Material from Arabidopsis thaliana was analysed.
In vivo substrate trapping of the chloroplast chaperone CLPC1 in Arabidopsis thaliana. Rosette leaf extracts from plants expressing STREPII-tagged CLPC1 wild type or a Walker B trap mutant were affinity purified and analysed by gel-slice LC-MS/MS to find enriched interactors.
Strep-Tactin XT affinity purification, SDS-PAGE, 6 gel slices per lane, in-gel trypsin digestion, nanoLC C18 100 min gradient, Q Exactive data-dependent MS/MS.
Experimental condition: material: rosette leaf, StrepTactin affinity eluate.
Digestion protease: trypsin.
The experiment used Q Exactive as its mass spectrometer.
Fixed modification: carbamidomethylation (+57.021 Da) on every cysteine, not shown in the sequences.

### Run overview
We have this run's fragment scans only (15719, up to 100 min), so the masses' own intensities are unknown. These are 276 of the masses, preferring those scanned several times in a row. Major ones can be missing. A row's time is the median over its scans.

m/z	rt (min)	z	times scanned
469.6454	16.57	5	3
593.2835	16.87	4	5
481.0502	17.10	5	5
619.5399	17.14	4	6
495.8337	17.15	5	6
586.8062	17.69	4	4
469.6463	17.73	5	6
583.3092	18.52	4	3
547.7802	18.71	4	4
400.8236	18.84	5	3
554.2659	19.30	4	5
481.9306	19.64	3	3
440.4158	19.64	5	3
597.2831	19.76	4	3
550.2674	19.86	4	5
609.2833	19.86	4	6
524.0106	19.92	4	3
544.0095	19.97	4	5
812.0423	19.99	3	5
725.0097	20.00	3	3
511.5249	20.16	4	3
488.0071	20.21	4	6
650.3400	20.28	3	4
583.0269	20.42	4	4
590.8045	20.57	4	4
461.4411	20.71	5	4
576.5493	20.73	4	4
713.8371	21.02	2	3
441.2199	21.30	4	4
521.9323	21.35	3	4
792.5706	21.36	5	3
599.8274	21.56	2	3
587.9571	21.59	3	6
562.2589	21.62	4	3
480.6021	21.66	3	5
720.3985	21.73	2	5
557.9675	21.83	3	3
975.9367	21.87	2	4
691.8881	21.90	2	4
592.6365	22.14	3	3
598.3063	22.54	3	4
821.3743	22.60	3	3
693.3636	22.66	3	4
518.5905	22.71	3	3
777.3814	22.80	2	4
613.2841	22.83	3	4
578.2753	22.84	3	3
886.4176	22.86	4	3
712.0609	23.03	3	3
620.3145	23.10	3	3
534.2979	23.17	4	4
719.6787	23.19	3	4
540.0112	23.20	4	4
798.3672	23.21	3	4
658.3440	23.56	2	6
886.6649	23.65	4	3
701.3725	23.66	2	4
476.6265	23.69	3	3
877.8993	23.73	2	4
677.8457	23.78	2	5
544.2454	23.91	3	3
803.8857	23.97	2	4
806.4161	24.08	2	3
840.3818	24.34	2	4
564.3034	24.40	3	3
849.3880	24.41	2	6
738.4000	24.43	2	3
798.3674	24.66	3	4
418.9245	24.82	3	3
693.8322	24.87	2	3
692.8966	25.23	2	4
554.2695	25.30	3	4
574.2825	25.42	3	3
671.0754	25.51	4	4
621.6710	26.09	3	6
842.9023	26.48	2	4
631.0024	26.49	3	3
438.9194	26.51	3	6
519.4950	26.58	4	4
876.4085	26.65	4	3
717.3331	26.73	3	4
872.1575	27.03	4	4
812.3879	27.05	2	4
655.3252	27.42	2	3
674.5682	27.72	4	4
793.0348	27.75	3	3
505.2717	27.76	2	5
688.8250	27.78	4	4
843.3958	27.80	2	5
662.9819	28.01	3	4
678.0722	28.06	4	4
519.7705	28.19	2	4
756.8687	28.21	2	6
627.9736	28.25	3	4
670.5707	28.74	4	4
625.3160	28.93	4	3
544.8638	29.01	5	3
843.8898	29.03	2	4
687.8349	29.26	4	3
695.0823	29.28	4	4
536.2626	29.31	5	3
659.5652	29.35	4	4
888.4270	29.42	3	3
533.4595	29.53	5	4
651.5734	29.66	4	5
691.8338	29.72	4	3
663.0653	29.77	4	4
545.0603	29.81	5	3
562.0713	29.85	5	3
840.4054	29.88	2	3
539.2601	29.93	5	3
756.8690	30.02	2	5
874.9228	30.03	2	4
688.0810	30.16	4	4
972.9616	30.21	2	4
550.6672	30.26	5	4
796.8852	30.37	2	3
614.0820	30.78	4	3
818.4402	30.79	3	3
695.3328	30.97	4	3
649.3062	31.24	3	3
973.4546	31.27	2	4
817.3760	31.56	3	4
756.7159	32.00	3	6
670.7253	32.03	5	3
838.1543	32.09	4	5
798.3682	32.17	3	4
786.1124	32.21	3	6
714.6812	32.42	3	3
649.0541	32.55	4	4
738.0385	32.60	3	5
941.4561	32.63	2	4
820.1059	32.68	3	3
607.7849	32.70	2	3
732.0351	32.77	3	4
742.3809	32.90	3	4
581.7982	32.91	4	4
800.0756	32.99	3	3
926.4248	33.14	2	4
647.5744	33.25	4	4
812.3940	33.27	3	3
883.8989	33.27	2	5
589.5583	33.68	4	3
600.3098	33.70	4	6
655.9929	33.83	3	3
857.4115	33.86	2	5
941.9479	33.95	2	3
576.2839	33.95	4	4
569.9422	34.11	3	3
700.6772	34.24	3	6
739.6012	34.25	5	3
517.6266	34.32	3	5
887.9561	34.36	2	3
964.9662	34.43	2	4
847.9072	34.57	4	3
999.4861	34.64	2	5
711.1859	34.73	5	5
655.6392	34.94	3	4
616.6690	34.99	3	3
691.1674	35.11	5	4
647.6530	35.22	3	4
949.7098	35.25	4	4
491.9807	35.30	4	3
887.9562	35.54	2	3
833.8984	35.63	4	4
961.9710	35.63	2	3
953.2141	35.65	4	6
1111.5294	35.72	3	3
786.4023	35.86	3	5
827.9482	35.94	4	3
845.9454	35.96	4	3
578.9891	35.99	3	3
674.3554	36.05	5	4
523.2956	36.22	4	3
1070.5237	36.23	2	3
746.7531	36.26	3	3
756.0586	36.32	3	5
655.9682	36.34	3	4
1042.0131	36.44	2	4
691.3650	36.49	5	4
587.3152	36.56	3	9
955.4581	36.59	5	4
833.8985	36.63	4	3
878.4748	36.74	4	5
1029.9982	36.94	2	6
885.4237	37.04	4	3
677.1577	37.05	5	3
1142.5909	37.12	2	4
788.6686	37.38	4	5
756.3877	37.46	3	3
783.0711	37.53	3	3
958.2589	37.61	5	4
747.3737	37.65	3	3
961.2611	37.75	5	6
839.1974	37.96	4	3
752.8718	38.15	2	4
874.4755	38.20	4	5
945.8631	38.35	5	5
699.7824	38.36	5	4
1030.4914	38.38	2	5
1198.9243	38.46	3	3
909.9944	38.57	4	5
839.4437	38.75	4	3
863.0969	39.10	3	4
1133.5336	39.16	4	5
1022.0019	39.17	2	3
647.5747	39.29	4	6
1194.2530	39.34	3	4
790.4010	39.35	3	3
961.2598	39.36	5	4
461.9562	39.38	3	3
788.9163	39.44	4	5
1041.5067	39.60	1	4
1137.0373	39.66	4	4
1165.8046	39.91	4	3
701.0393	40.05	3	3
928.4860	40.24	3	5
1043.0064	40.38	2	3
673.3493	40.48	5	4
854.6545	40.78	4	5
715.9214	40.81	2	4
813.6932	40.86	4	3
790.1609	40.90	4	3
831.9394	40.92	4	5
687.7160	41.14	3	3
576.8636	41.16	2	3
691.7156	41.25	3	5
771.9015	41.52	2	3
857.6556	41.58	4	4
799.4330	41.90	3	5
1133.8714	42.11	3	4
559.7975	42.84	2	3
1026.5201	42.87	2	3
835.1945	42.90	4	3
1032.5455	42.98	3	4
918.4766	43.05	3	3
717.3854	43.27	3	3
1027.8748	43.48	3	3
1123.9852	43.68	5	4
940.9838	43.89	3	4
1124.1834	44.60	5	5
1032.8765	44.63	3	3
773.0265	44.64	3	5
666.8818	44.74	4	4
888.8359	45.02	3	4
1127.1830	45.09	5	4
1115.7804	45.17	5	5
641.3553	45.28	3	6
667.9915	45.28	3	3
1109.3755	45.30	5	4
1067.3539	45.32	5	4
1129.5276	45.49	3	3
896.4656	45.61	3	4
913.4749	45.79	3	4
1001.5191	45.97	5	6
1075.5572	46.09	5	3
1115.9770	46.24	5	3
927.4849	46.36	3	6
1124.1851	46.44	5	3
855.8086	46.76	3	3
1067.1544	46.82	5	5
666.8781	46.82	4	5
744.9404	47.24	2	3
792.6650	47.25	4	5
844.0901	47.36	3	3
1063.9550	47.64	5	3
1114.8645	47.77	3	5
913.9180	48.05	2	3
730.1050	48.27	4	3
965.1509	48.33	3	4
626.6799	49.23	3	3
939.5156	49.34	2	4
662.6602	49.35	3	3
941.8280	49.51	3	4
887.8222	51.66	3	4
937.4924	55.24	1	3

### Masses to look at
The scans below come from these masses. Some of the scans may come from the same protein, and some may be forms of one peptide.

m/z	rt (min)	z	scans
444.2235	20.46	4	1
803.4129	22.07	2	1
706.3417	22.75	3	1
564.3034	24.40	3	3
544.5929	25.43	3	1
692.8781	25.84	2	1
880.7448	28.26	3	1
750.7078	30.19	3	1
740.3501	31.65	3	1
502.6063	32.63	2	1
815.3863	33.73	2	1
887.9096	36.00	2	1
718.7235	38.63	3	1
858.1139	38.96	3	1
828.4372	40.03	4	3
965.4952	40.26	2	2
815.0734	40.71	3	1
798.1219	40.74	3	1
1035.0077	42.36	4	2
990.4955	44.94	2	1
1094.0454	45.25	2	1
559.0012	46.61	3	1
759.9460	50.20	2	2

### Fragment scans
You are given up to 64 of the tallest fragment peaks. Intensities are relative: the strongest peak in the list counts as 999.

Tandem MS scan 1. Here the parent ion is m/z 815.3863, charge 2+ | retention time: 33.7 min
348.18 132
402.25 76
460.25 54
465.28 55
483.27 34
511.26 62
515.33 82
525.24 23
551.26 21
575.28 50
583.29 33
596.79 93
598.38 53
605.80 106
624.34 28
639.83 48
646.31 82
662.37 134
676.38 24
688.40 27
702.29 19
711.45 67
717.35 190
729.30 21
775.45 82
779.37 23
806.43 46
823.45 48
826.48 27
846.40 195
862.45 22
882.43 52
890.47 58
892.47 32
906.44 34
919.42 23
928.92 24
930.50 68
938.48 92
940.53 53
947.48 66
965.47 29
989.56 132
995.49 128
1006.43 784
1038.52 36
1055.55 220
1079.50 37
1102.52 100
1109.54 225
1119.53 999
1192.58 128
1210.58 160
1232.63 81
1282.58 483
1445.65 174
Peptide matches:
1) ALYYLCEAADDAVR: 99%
Protein: Ferredoxin-dependent glutamate synthase 1, chloroplastic/mitochondrial (GLU1, Q9ZNZ7)
What each peak is:
mz,ion
460.25,y4
511.26,b4
551.26,y10-H2O²⁺
575.28,y5
624.34,b5
646.31,y6
717.35,y7
846.40,y8
1006.43,y9
1282.58,y11
1445.65,y12

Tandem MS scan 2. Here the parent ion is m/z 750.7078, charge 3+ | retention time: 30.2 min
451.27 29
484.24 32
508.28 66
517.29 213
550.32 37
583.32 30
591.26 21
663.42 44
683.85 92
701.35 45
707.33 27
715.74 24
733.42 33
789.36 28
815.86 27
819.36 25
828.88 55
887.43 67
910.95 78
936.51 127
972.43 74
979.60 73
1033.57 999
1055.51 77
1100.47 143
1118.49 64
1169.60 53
Peptide matches:
1) DSQGQNKDSASVPGTDIVLYR: 90%
Protein: UV-B-induced protein At3g17800, chloroplastic (At3g17800, Q9LVJ0)
What each peak is:
mz,ion
451.27,y3
508.28,y9-H2O²⁺
517.29,y9²⁺
663.42,y5
936.51,y8
1033.57,y9
1100.47,b11-H2O
1118.49,b11

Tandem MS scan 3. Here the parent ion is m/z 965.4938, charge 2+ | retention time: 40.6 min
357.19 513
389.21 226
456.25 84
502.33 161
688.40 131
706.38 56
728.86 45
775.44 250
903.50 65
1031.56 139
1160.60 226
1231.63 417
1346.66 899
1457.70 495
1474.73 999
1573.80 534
Peptide matches:
1) GWLVQDAEQQSWILEK: 99%
Protein: DNA-directed RNA polymerase subunit beta'' (rpoC2, P56764)
What each peak is:
mz,ion
357.19,b3
502.33,y4
688.40,y5
728.86,y12-H2O²⁺
775.44,y6
903.50,y7
1031.56,y8
1160.60,y9
1231.63,y10
1346.66,y11
1457.70,y12-NH3
1474.73,y12
1573.80,y13

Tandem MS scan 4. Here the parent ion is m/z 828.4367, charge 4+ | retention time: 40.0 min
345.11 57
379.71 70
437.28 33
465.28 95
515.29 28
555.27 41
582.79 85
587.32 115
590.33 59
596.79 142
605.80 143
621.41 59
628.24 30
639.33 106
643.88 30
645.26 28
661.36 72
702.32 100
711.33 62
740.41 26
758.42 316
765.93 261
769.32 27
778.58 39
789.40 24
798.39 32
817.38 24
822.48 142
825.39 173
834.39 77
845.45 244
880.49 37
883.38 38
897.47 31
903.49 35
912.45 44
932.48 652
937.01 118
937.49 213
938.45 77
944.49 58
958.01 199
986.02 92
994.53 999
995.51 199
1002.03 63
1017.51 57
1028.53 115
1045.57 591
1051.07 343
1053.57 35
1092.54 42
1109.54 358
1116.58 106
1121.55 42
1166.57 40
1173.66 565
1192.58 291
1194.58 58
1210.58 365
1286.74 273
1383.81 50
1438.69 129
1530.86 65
Peptide matches:
1) IITHPNFN(+0.98)GNTLDNDIMLIKLSSPATLNSR: 75%
2) IITHPN(+0.98)FNGNTLDNDIMLIKLSSPATLNSR: 15%
These differ only in where the modification sits.
Protein: Trypsin (P00761, Sus scrofa), a common contaminant
What each peak is under the best match:
mz,ion
379.71,y7²⁺
465.28,b4
555.27,b10²⁺
587.32,y11²⁺
590.33,y5
596.79,b11-H2O²⁺
605.80,b11²⁺
643.88,y12²⁺
645.26,int(PNFN(+0.98)GN)
661.36,y6
711.33,b13-NH3²⁺
740.41,y7-H2O
758.42,y7
765.93,y14²⁺
822.48,y15²⁺
825.39,b15-H2O²⁺
834.39,b15²⁺
845.45,y8
932.48,y9
937.01,y17²⁺
986.02,y18-NH3²⁺
994.53,y18²⁺
995.51,b9
1028.53,y10-NH3
1045.57,y10
1051.07,y19²⁺
1109.54,b10
1173.66,y11
1192.58,b11-H2O
1210.58,b11
1286.74,y12
1438.69,b13
1530.86,y14

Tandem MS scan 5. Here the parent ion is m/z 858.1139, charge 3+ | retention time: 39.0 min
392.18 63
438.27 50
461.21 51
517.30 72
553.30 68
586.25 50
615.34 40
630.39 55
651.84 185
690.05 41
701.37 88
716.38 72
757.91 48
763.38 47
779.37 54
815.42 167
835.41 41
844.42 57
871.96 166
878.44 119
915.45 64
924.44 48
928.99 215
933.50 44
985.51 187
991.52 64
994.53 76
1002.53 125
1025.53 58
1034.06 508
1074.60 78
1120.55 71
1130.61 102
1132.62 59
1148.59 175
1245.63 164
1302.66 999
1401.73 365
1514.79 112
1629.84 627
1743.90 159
Peptide matches:
1) YLDNPLNIDLVGDQDEKLAEGIK: 99%
Protein: DEAD-box ATP-dependent RNA helicase 3, chloroplastic (RH3, Q8L7S8)
What each peak is:
mz,ion
392.18,b3
438.27,int(PLNI)
517.30,y5
553.30,int(PLNID)
586.25,b5-NH3
630.39,y6
651.84,y12²⁺
701.37,y13²⁺
757.91,y14²⁺
815.42,y15²⁺
871.96,y16²⁺
928.99,y17²⁺
985.51,y18²⁺
1025.53,y19-NH3²⁺
1034.06,y19²⁺
1130.61,y10
1148.59,y21²⁺
1245.63,y11
1302.66,y12
1401.73,y13
1514.79,y14
1629.84,y15

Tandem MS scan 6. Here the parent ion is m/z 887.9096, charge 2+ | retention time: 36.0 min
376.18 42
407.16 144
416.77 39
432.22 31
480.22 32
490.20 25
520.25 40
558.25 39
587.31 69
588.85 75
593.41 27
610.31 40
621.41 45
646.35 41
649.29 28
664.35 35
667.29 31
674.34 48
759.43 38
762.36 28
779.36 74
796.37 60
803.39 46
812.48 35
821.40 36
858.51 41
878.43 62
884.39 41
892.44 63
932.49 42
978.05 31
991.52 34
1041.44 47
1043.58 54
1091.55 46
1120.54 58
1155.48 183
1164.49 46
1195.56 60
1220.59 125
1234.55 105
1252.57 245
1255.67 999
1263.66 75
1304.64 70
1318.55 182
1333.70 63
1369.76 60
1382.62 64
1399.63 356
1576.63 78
Peptide matches:
1) SKELESFASESGFLDE: 99%
Protein: ATP-dependent Clp protease ATP-binding subunit CLPT2, chloroplastic (CLPT2, Q8GW78)
What each peak is:
mz,ion
376.18,y3
587.31,b5
649.29,y6-H2O
667.29,y6
674.34,b6
803.39,b7-H2O
821.40,b7
892.44,b8
1195.56,b11
1234.55,b12-H2O
1252.57,b12
1382.62,b13-NH3
1399.63,b13
Probably co-isolated: NYELPDGQVITIGAER, charge 2, m/z 887.95; its peaks: b3 407.16, y4 432.22, y6 646.35, y7 759.43, y8 858.51, y10 1043.58, y12 1255.67

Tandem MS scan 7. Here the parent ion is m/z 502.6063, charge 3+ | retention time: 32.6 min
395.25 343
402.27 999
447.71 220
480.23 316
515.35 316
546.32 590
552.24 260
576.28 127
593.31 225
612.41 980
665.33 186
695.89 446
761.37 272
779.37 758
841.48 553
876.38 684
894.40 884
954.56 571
Peptide matches:
1) N(+0.98)GEIHLNDPLAIAK: 98%
Protein: Glutamate synthase 1 [NADH], chloroplastic (GLT1, Q9LV03)
What each peak is:
mz,ion
402.27,y4
447.71,b8²⁺
515.35,y5
546.32,y10²⁺
552.24,b5
612.41,y6
665.33,b6
695.89,y13²⁺
761.37,b7-H2O
779.37,b7
841.48,y8
876.38,b8-H2O
894.40,b8
954.56,y9

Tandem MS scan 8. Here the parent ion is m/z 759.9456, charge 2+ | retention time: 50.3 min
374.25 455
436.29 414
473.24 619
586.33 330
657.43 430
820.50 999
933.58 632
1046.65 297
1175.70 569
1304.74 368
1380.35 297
Peptide matches:
1) TLEEILYALVVQK: 99%
Protein: UV-B-induced protein At3g17800, chloroplastic (At3g17800, Q9LVJ0)
What each peak is:
mz,ion
374.25,y3
657.43,y6
820.50,y7
933.58,y8
1046.65,y9
1175.70,y10
1304.74,y11

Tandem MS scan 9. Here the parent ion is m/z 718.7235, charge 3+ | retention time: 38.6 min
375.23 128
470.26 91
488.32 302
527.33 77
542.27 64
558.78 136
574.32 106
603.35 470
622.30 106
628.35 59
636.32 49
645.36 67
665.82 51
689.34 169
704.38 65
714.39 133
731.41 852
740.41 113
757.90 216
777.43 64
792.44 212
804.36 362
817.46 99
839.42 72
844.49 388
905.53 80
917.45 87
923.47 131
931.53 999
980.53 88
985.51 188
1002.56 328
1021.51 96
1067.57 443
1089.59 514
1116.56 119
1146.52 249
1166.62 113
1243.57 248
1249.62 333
Peptide matches:
1) LKQQFFLCSASLQDIISR: 99%
Protein: Alpha-glucan phosphorylase 2, cytosolic (PHS2, Q9SD76)
What each peak is:
mz,ion
375.23,y3
488.32,y4
603.35,y5
628.35,b5-NH3
714.39,y6-NH3
731.41,y6
792.44,b6
844.49,y7
905.53,b7
931.53,y8
1002.56,y9
1089.59,y10
1249.62,y11

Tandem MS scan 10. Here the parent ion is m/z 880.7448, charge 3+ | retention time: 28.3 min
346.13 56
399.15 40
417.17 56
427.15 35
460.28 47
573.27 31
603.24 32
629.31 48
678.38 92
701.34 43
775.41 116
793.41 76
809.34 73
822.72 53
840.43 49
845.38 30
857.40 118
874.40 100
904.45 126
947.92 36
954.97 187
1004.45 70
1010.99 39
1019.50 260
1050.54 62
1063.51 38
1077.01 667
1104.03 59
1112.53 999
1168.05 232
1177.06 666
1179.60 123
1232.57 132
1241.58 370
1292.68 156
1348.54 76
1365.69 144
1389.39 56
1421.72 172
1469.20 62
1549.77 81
Peptide matches:
1) ASEEADETEEKELEEKDAFAELK: 99%
Protein: Glutamate synthase 1 [NADH], chloroplastic (GLT1, Q9LV03)
What each peak is:
mz,ion
399.15,b4-H2O
417.17,b4
460.28,y4
678.38,y6
775.41,y13²⁺
793.41,y7
904.45,y15²⁺
954.97,y16²⁺
1010.99,y17-NH3²⁺
1019.50,y17²⁺
1050.54,y9
1077.01,y18²⁺
1104.03,y19-NH3²⁺
1112.53,y19²⁺
1168.05,y20-H2O²⁺
1177.06,y20²⁺
1179.60,y10
1232.57,y21-H2O²⁺
1241.58,y21²⁺
1292.68,y11
1348.54,b12
1421.72,y12

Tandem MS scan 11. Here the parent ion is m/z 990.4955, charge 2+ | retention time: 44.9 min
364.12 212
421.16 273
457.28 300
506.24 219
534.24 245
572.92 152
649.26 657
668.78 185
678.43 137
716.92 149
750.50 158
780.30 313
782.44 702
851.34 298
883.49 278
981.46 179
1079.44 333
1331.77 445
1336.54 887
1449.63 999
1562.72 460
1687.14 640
Peptide matches:
1) (-17.03)-QDHGLDMALDQELIALSK: 99%
Protein: Glutamate synthase 1 [NADH], chloroplastic (GLT1, Q9LV03)
What each peak is:
mz,ion
364.12,b3
506.24,a5
534.24,b5
649.26,b6
668.78,b12²⁺
780.30,b7
851.34,b8
1079.44,b10
1336.54,b12
1449.63,b13
1562.72,b14

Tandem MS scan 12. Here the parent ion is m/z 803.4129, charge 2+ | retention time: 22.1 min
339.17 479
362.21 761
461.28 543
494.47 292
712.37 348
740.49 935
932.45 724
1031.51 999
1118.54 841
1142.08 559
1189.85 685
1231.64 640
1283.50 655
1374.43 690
Peptide matches:
1) SISSLSVNNDQVSQK: 90%
Protein: DNA-directed RNA polymerase subunit beta'' (rpoC2, P56764)
What each peak is:
mz,ion
362.21,y3
461.28,y4
932.45,y8
1031.51,y9
1118.54,y10
1231.64,y11

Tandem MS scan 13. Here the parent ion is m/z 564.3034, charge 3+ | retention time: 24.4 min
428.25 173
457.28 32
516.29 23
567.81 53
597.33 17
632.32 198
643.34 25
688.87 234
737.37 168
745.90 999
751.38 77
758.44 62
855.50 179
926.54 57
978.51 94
Peptide matches:
1) SLNIERPTYTNLNR: 90%
Protein: Tubulin alpha-6 chain (TUBA6, P29511)
What each peak is:
mz,ion
428.25,b4
516.29,y4
567.81,y9²⁺
632.32,y10²⁺
688.87,y11²⁺
737.37,y12-NH3²⁺
745.90,y12²⁺
978.51,y8

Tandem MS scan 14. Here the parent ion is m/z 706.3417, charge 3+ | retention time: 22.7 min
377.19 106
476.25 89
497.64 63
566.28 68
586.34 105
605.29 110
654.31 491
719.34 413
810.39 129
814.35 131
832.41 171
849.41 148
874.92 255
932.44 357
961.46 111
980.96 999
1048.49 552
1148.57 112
Peptide matches:
1) GVPDEQTDKVSEINEVDSR: 99%
Protein: NAD kinase 2, chloroplastic (NADK2, Q9C5W3)
What each peak is:
mz,ion
476.25,y4
605.29,y5
654.31,y17³⁺
719.34,y6
810.39,y14²⁺
832.41,y7
874.92,y15²⁺
932.44,y16²⁺
961.46,y8
980.96,y17²⁺
1048.49,y9

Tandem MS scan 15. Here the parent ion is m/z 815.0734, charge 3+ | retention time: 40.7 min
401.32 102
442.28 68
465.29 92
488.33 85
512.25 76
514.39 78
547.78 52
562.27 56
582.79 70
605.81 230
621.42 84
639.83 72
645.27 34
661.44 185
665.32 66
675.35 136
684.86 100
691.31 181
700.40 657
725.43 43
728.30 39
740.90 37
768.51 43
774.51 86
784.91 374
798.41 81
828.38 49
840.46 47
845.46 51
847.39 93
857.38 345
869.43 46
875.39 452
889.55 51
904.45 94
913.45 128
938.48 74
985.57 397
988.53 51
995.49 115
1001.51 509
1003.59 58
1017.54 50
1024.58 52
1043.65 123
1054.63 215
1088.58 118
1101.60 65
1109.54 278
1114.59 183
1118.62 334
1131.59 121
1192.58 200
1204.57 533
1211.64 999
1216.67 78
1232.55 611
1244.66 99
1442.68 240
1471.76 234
Peptide matches:
1) ERFEEPSPPYPLWDPDSLIR: 90%
Protein: hypothetical protein (AT9943_LOCUS2717, A0A7G2E0N1)
What each peak is:
mz,ion
512.25,int(PLWD)
562.27,b4
665.32,b11²⁺
691.31,b5
700.40,y6
784.91,y13²⁺
798.41,y7-NH3
847.39,a7
857.38,b7-H2O
875.39,b7
1001.51,y8
1114.59,y9
1204.57,a10
1211.64,y10
1232.55,b10
1442.68,b12
1471.76,y12
Probably co-isolated: RSVYEPLQTGLIAIDSM(+15.99)IPIGR, charge 3, m/z 815.78; its peaks: y4 442.28, y9 1017.54, y10 1088.58, b10 1131.59, b11 1244.66

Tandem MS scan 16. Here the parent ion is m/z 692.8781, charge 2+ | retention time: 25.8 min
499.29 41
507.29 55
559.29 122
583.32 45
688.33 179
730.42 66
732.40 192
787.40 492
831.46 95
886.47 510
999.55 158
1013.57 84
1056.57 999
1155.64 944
Peptide matches:
1) TQVGLVVESAEPR: 99%
Protein: Glutamate synthase 1 [NADH], chloroplastic (GLT1, Q9LV03)
What each peak is:
mz,ion
499.29,b5
559.29,y5
688.33,y6
787.40,y7
886.47,y8
999.55,y9
1056.57,y10
1155.64,y11

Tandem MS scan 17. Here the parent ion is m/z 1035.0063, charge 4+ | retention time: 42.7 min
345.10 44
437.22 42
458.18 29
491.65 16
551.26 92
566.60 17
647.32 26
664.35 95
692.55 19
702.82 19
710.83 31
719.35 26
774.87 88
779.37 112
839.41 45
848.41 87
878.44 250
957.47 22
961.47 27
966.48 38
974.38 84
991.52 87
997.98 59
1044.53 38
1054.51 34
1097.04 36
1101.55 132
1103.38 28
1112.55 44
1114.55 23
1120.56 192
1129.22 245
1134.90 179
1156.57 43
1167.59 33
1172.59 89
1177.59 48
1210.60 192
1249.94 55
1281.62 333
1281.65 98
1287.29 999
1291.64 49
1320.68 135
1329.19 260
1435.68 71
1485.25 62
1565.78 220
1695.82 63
Peptide matches:
1) LGEHNIDVLEGNEQFINAAKIITHPNFNGNTLDNDIM(+15.99): 90%
Protein: Trypsin (P00761, Sus scrofa), a common contaminant
What each peak is:
mz,ion
437.22,b4
551.26,b5
647.32,b6-NH3
664.35,b6
710.83,b13²⁺
774.87,b14²⁺
779.37,b7
839.41,b15-H2O²⁺
848.41,b15²⁺
878.44,b8
991.52,b9
1097.04,b20²⁺
1120.56,b10
1156.57,y21-NH3²⁺
1177.59,b11
1210.60,b33³⁺
1291.64,b12
1320.68,b24-NH3²⁺
1329.19,b24²⁺
1695.82,b15

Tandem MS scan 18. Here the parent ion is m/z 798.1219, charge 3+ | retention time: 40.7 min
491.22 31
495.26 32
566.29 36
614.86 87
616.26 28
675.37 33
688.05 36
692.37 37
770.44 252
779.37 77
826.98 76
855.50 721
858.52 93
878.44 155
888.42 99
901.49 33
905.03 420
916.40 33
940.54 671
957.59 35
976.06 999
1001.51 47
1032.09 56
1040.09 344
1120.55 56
Peptide matches:
1) EALQAAVGLPVDRDVPVIGFIGR: 90%
Protein: Granule-bound starch synthase 1, chloroplastic/amyloplastic (GBSS1, Q9MAQ0)
What each peak is:
mz,ion
495.26,b5-H2O
566.29,b6-H2O
614.86,y11²⁺
770.44,y14²⁺
826.98,y15²⁺
855.50,y16²⁺
858.52,y8
905.03,y17²⁺
940.54,y18²⁺
957.59,y9
976.06,y19²⁺
1040.09,y20²⁺

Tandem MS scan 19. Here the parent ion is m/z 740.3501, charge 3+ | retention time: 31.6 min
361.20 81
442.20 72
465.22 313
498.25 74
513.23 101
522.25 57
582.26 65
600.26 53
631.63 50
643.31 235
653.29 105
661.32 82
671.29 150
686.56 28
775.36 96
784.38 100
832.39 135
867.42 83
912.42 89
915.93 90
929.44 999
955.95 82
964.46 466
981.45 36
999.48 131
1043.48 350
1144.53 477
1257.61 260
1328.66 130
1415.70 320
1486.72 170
Peptide matches:
1) GYAPGSAEASALTNPGNYHWR: 99%
Protein: Glutamate synthase 1 [NADH], chloroplastic (GLT1, Q9LV03)
What each peak is:
mz,ion
361.20,y2
465.22,y7²⁺
498.25,y3
513.23,int(PGSAEA)
522.25,y8²⁺
643.31,y4-H2O
661.32,y4
775.36,y5
832.39,y6
912.42,y7-NH3
915.93,y17²⁺
929.44,y7
955.95,y18-NH3²⁺
964.46,y18²⁺
1043.48,y8
1144.53,y9
1257.61,y10
1328.66,y11
1415.70,y12
1486.72,y13

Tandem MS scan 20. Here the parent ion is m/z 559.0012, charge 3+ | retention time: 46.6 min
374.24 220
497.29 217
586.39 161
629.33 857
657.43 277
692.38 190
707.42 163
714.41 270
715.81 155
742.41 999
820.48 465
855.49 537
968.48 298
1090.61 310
Compared with scan 8, this peptide measures about 156.11 Da heavier. Shared peaks include that scan's y3, y6 and y7.
Peptide matches:
1) RTLEEILYALVVQK: 90%
Protein: UV-B-induced protein At3g17800, chloroplastic (At3g17800, Q9LVJ0)
What each peak is:
mz,ion
374.24,y3
586.39,y5
629.33,b5
657.43,y6
714.41,a6
742.41,b6
820.48,y7
855.49,b7

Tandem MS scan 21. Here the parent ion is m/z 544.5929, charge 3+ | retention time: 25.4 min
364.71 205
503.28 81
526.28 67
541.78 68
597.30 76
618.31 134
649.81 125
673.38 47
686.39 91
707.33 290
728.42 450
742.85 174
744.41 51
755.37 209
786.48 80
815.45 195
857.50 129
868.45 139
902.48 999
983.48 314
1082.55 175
Peptide matches:
1) FADSEVDLHDDLQK: 99%
Protein: Uncharacterized protein At3g02710/F16B3_34 (At3g02710/F16B3_34, Q8GWL3)
What each peak is:
mz,ion
503.28,y4
541.78,y9²⁺
597.30,y10-H2O²⁺
618.31,y5
649.81,y11²⁺
707.33,y12²⁺
742.85,y13²⁺
755.37,y6
868.45,y7
983.48,y8
1082.55,y9

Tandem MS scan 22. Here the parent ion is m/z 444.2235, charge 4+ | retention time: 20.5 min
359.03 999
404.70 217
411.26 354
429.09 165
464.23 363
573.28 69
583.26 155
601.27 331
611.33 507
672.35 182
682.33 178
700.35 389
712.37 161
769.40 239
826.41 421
Peptide matches:
1) TFHTGGVFTGGTAEHVR: 99%
Protein: DNA-directed RNA polymerase subunit beta'' (rpoC2, P56764)
What each peak is:
mz,ion
404.70,y8-H2O²⁺
464.23,y9²⁺
573.28,b12-H2O²⁺
583.26,b6-H2O
601.27,b6
611.33,y5
672.35,a7
682.33,b14²⁺
700.35,b7
712.37,y6
769.40,y7
826.41,y8

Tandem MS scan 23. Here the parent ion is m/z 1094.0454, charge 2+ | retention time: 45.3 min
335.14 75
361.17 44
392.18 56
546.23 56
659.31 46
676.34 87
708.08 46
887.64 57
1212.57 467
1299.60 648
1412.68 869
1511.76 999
Peptide matches:
1) DLYGNIVLSGGTTMFSGIADR: 90%
Protein: Actin-8 (ACT8, Q96293) (or a close relative)
What each peak is:
mz,ion
676.34,b6
1212.57,y12
1299.60,y13
1412.68,y14
1511.76,y15

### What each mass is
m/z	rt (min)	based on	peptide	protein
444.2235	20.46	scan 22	TFHTGGVFTGGTAEHVR	rpoC2
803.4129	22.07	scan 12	SISSLSVNNDQVSQK	rpoC2
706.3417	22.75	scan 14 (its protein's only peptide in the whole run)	GVPDEQTDKVSEINEVDSR	NADK2 (rests on one peptide)
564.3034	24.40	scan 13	SLNIERPTYTNLNR	TUBA6
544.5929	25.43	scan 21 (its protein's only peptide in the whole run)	FADSEVDLHDDLQK	Uncharacterized protein At3g02710/F16B3_34 (Q8GWL3) (rests on one peptide)
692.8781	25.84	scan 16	TQVGLVVESAEPR	GLT1
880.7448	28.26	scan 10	ASEEADETEEKELEEKDAFAELK	GLT1
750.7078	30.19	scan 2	DSQGQNKDSASVPGTDIVLYR	At3g17800
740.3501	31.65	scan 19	GYAPGSAEASALTNPGNYHWR	GLT1
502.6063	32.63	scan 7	N(+0.98)GEIHLNDPLAIAK	GLT1
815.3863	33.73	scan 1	ALYYLCEAADDAVR	GLU1
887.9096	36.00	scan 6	SKELESFASESGFLDE	CLPT2
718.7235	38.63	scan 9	LKQQFFLCSASLQDIISR	PHS2
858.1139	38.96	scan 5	YLDNPLNIDLVGDQDEKLAEGIK	RH3
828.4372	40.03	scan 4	IITHPNFN(+0.98)GNTLDNDIMLIKLSSPATLNSR (site uncertain)	Trypsin (P00761) of Sus scrofa, a contaminant
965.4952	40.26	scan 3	GWLVQDAEQQSWILEK	rpoC2
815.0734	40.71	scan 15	ERFEEPSPPYPLWDPDSLIR	hypothetical protein (A0A7G2E0N1)
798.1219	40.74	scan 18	EALQAAVGLPVDRDVPVIGFIGR	GBSS1
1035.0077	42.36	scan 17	LGEHNIDVLEGNEQFINAAKIITHPNFNGNTLDNDIM(+15.99)	Trypsin (P00761) of Sus scrofa, a contaminant
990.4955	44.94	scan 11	(-17.03)-QDHGLDMALDQELIALSK	GLT1
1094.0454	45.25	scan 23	DLYGNIVLSGGTTMFSGIADR	ACT8 (or a close relative)
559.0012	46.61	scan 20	RTLEEILYALVVQK	At3g17800
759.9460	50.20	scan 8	TLEEILYALVVQK	At3g17800

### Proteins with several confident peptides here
- Scans 2, 8 and 20: 3 peptides of UV-B-induced protein At3g17800, chloroplastic (At3g17800, Q9LVJ0). These scans cover residues 132-152 and 164-177 of its 421 residues.
- Scans 3, 12 and 22: 3 peptides of DNA-directed RNA polymerase subunit beta'' (rpoC2, P56764). These scans cover residues 69-84, 339-355 and 511-525 of its 1376 residues.
- Scans 4 and 17: 2 peptides of Trypsin (P00761, Sus scrofa), a common contaminant. These scans cover residues 58-107 of its 231 residues.
- Scans 7, 10, 11, 16 and 19: 5 peptides of Glutamate synthase 1 [NADH], chloroplastic (GLT1, Q9LV03). These scans cover residues 783-795, 921-941, 943-956, 1370-1387 and 1649-1671 of its 2208 residues.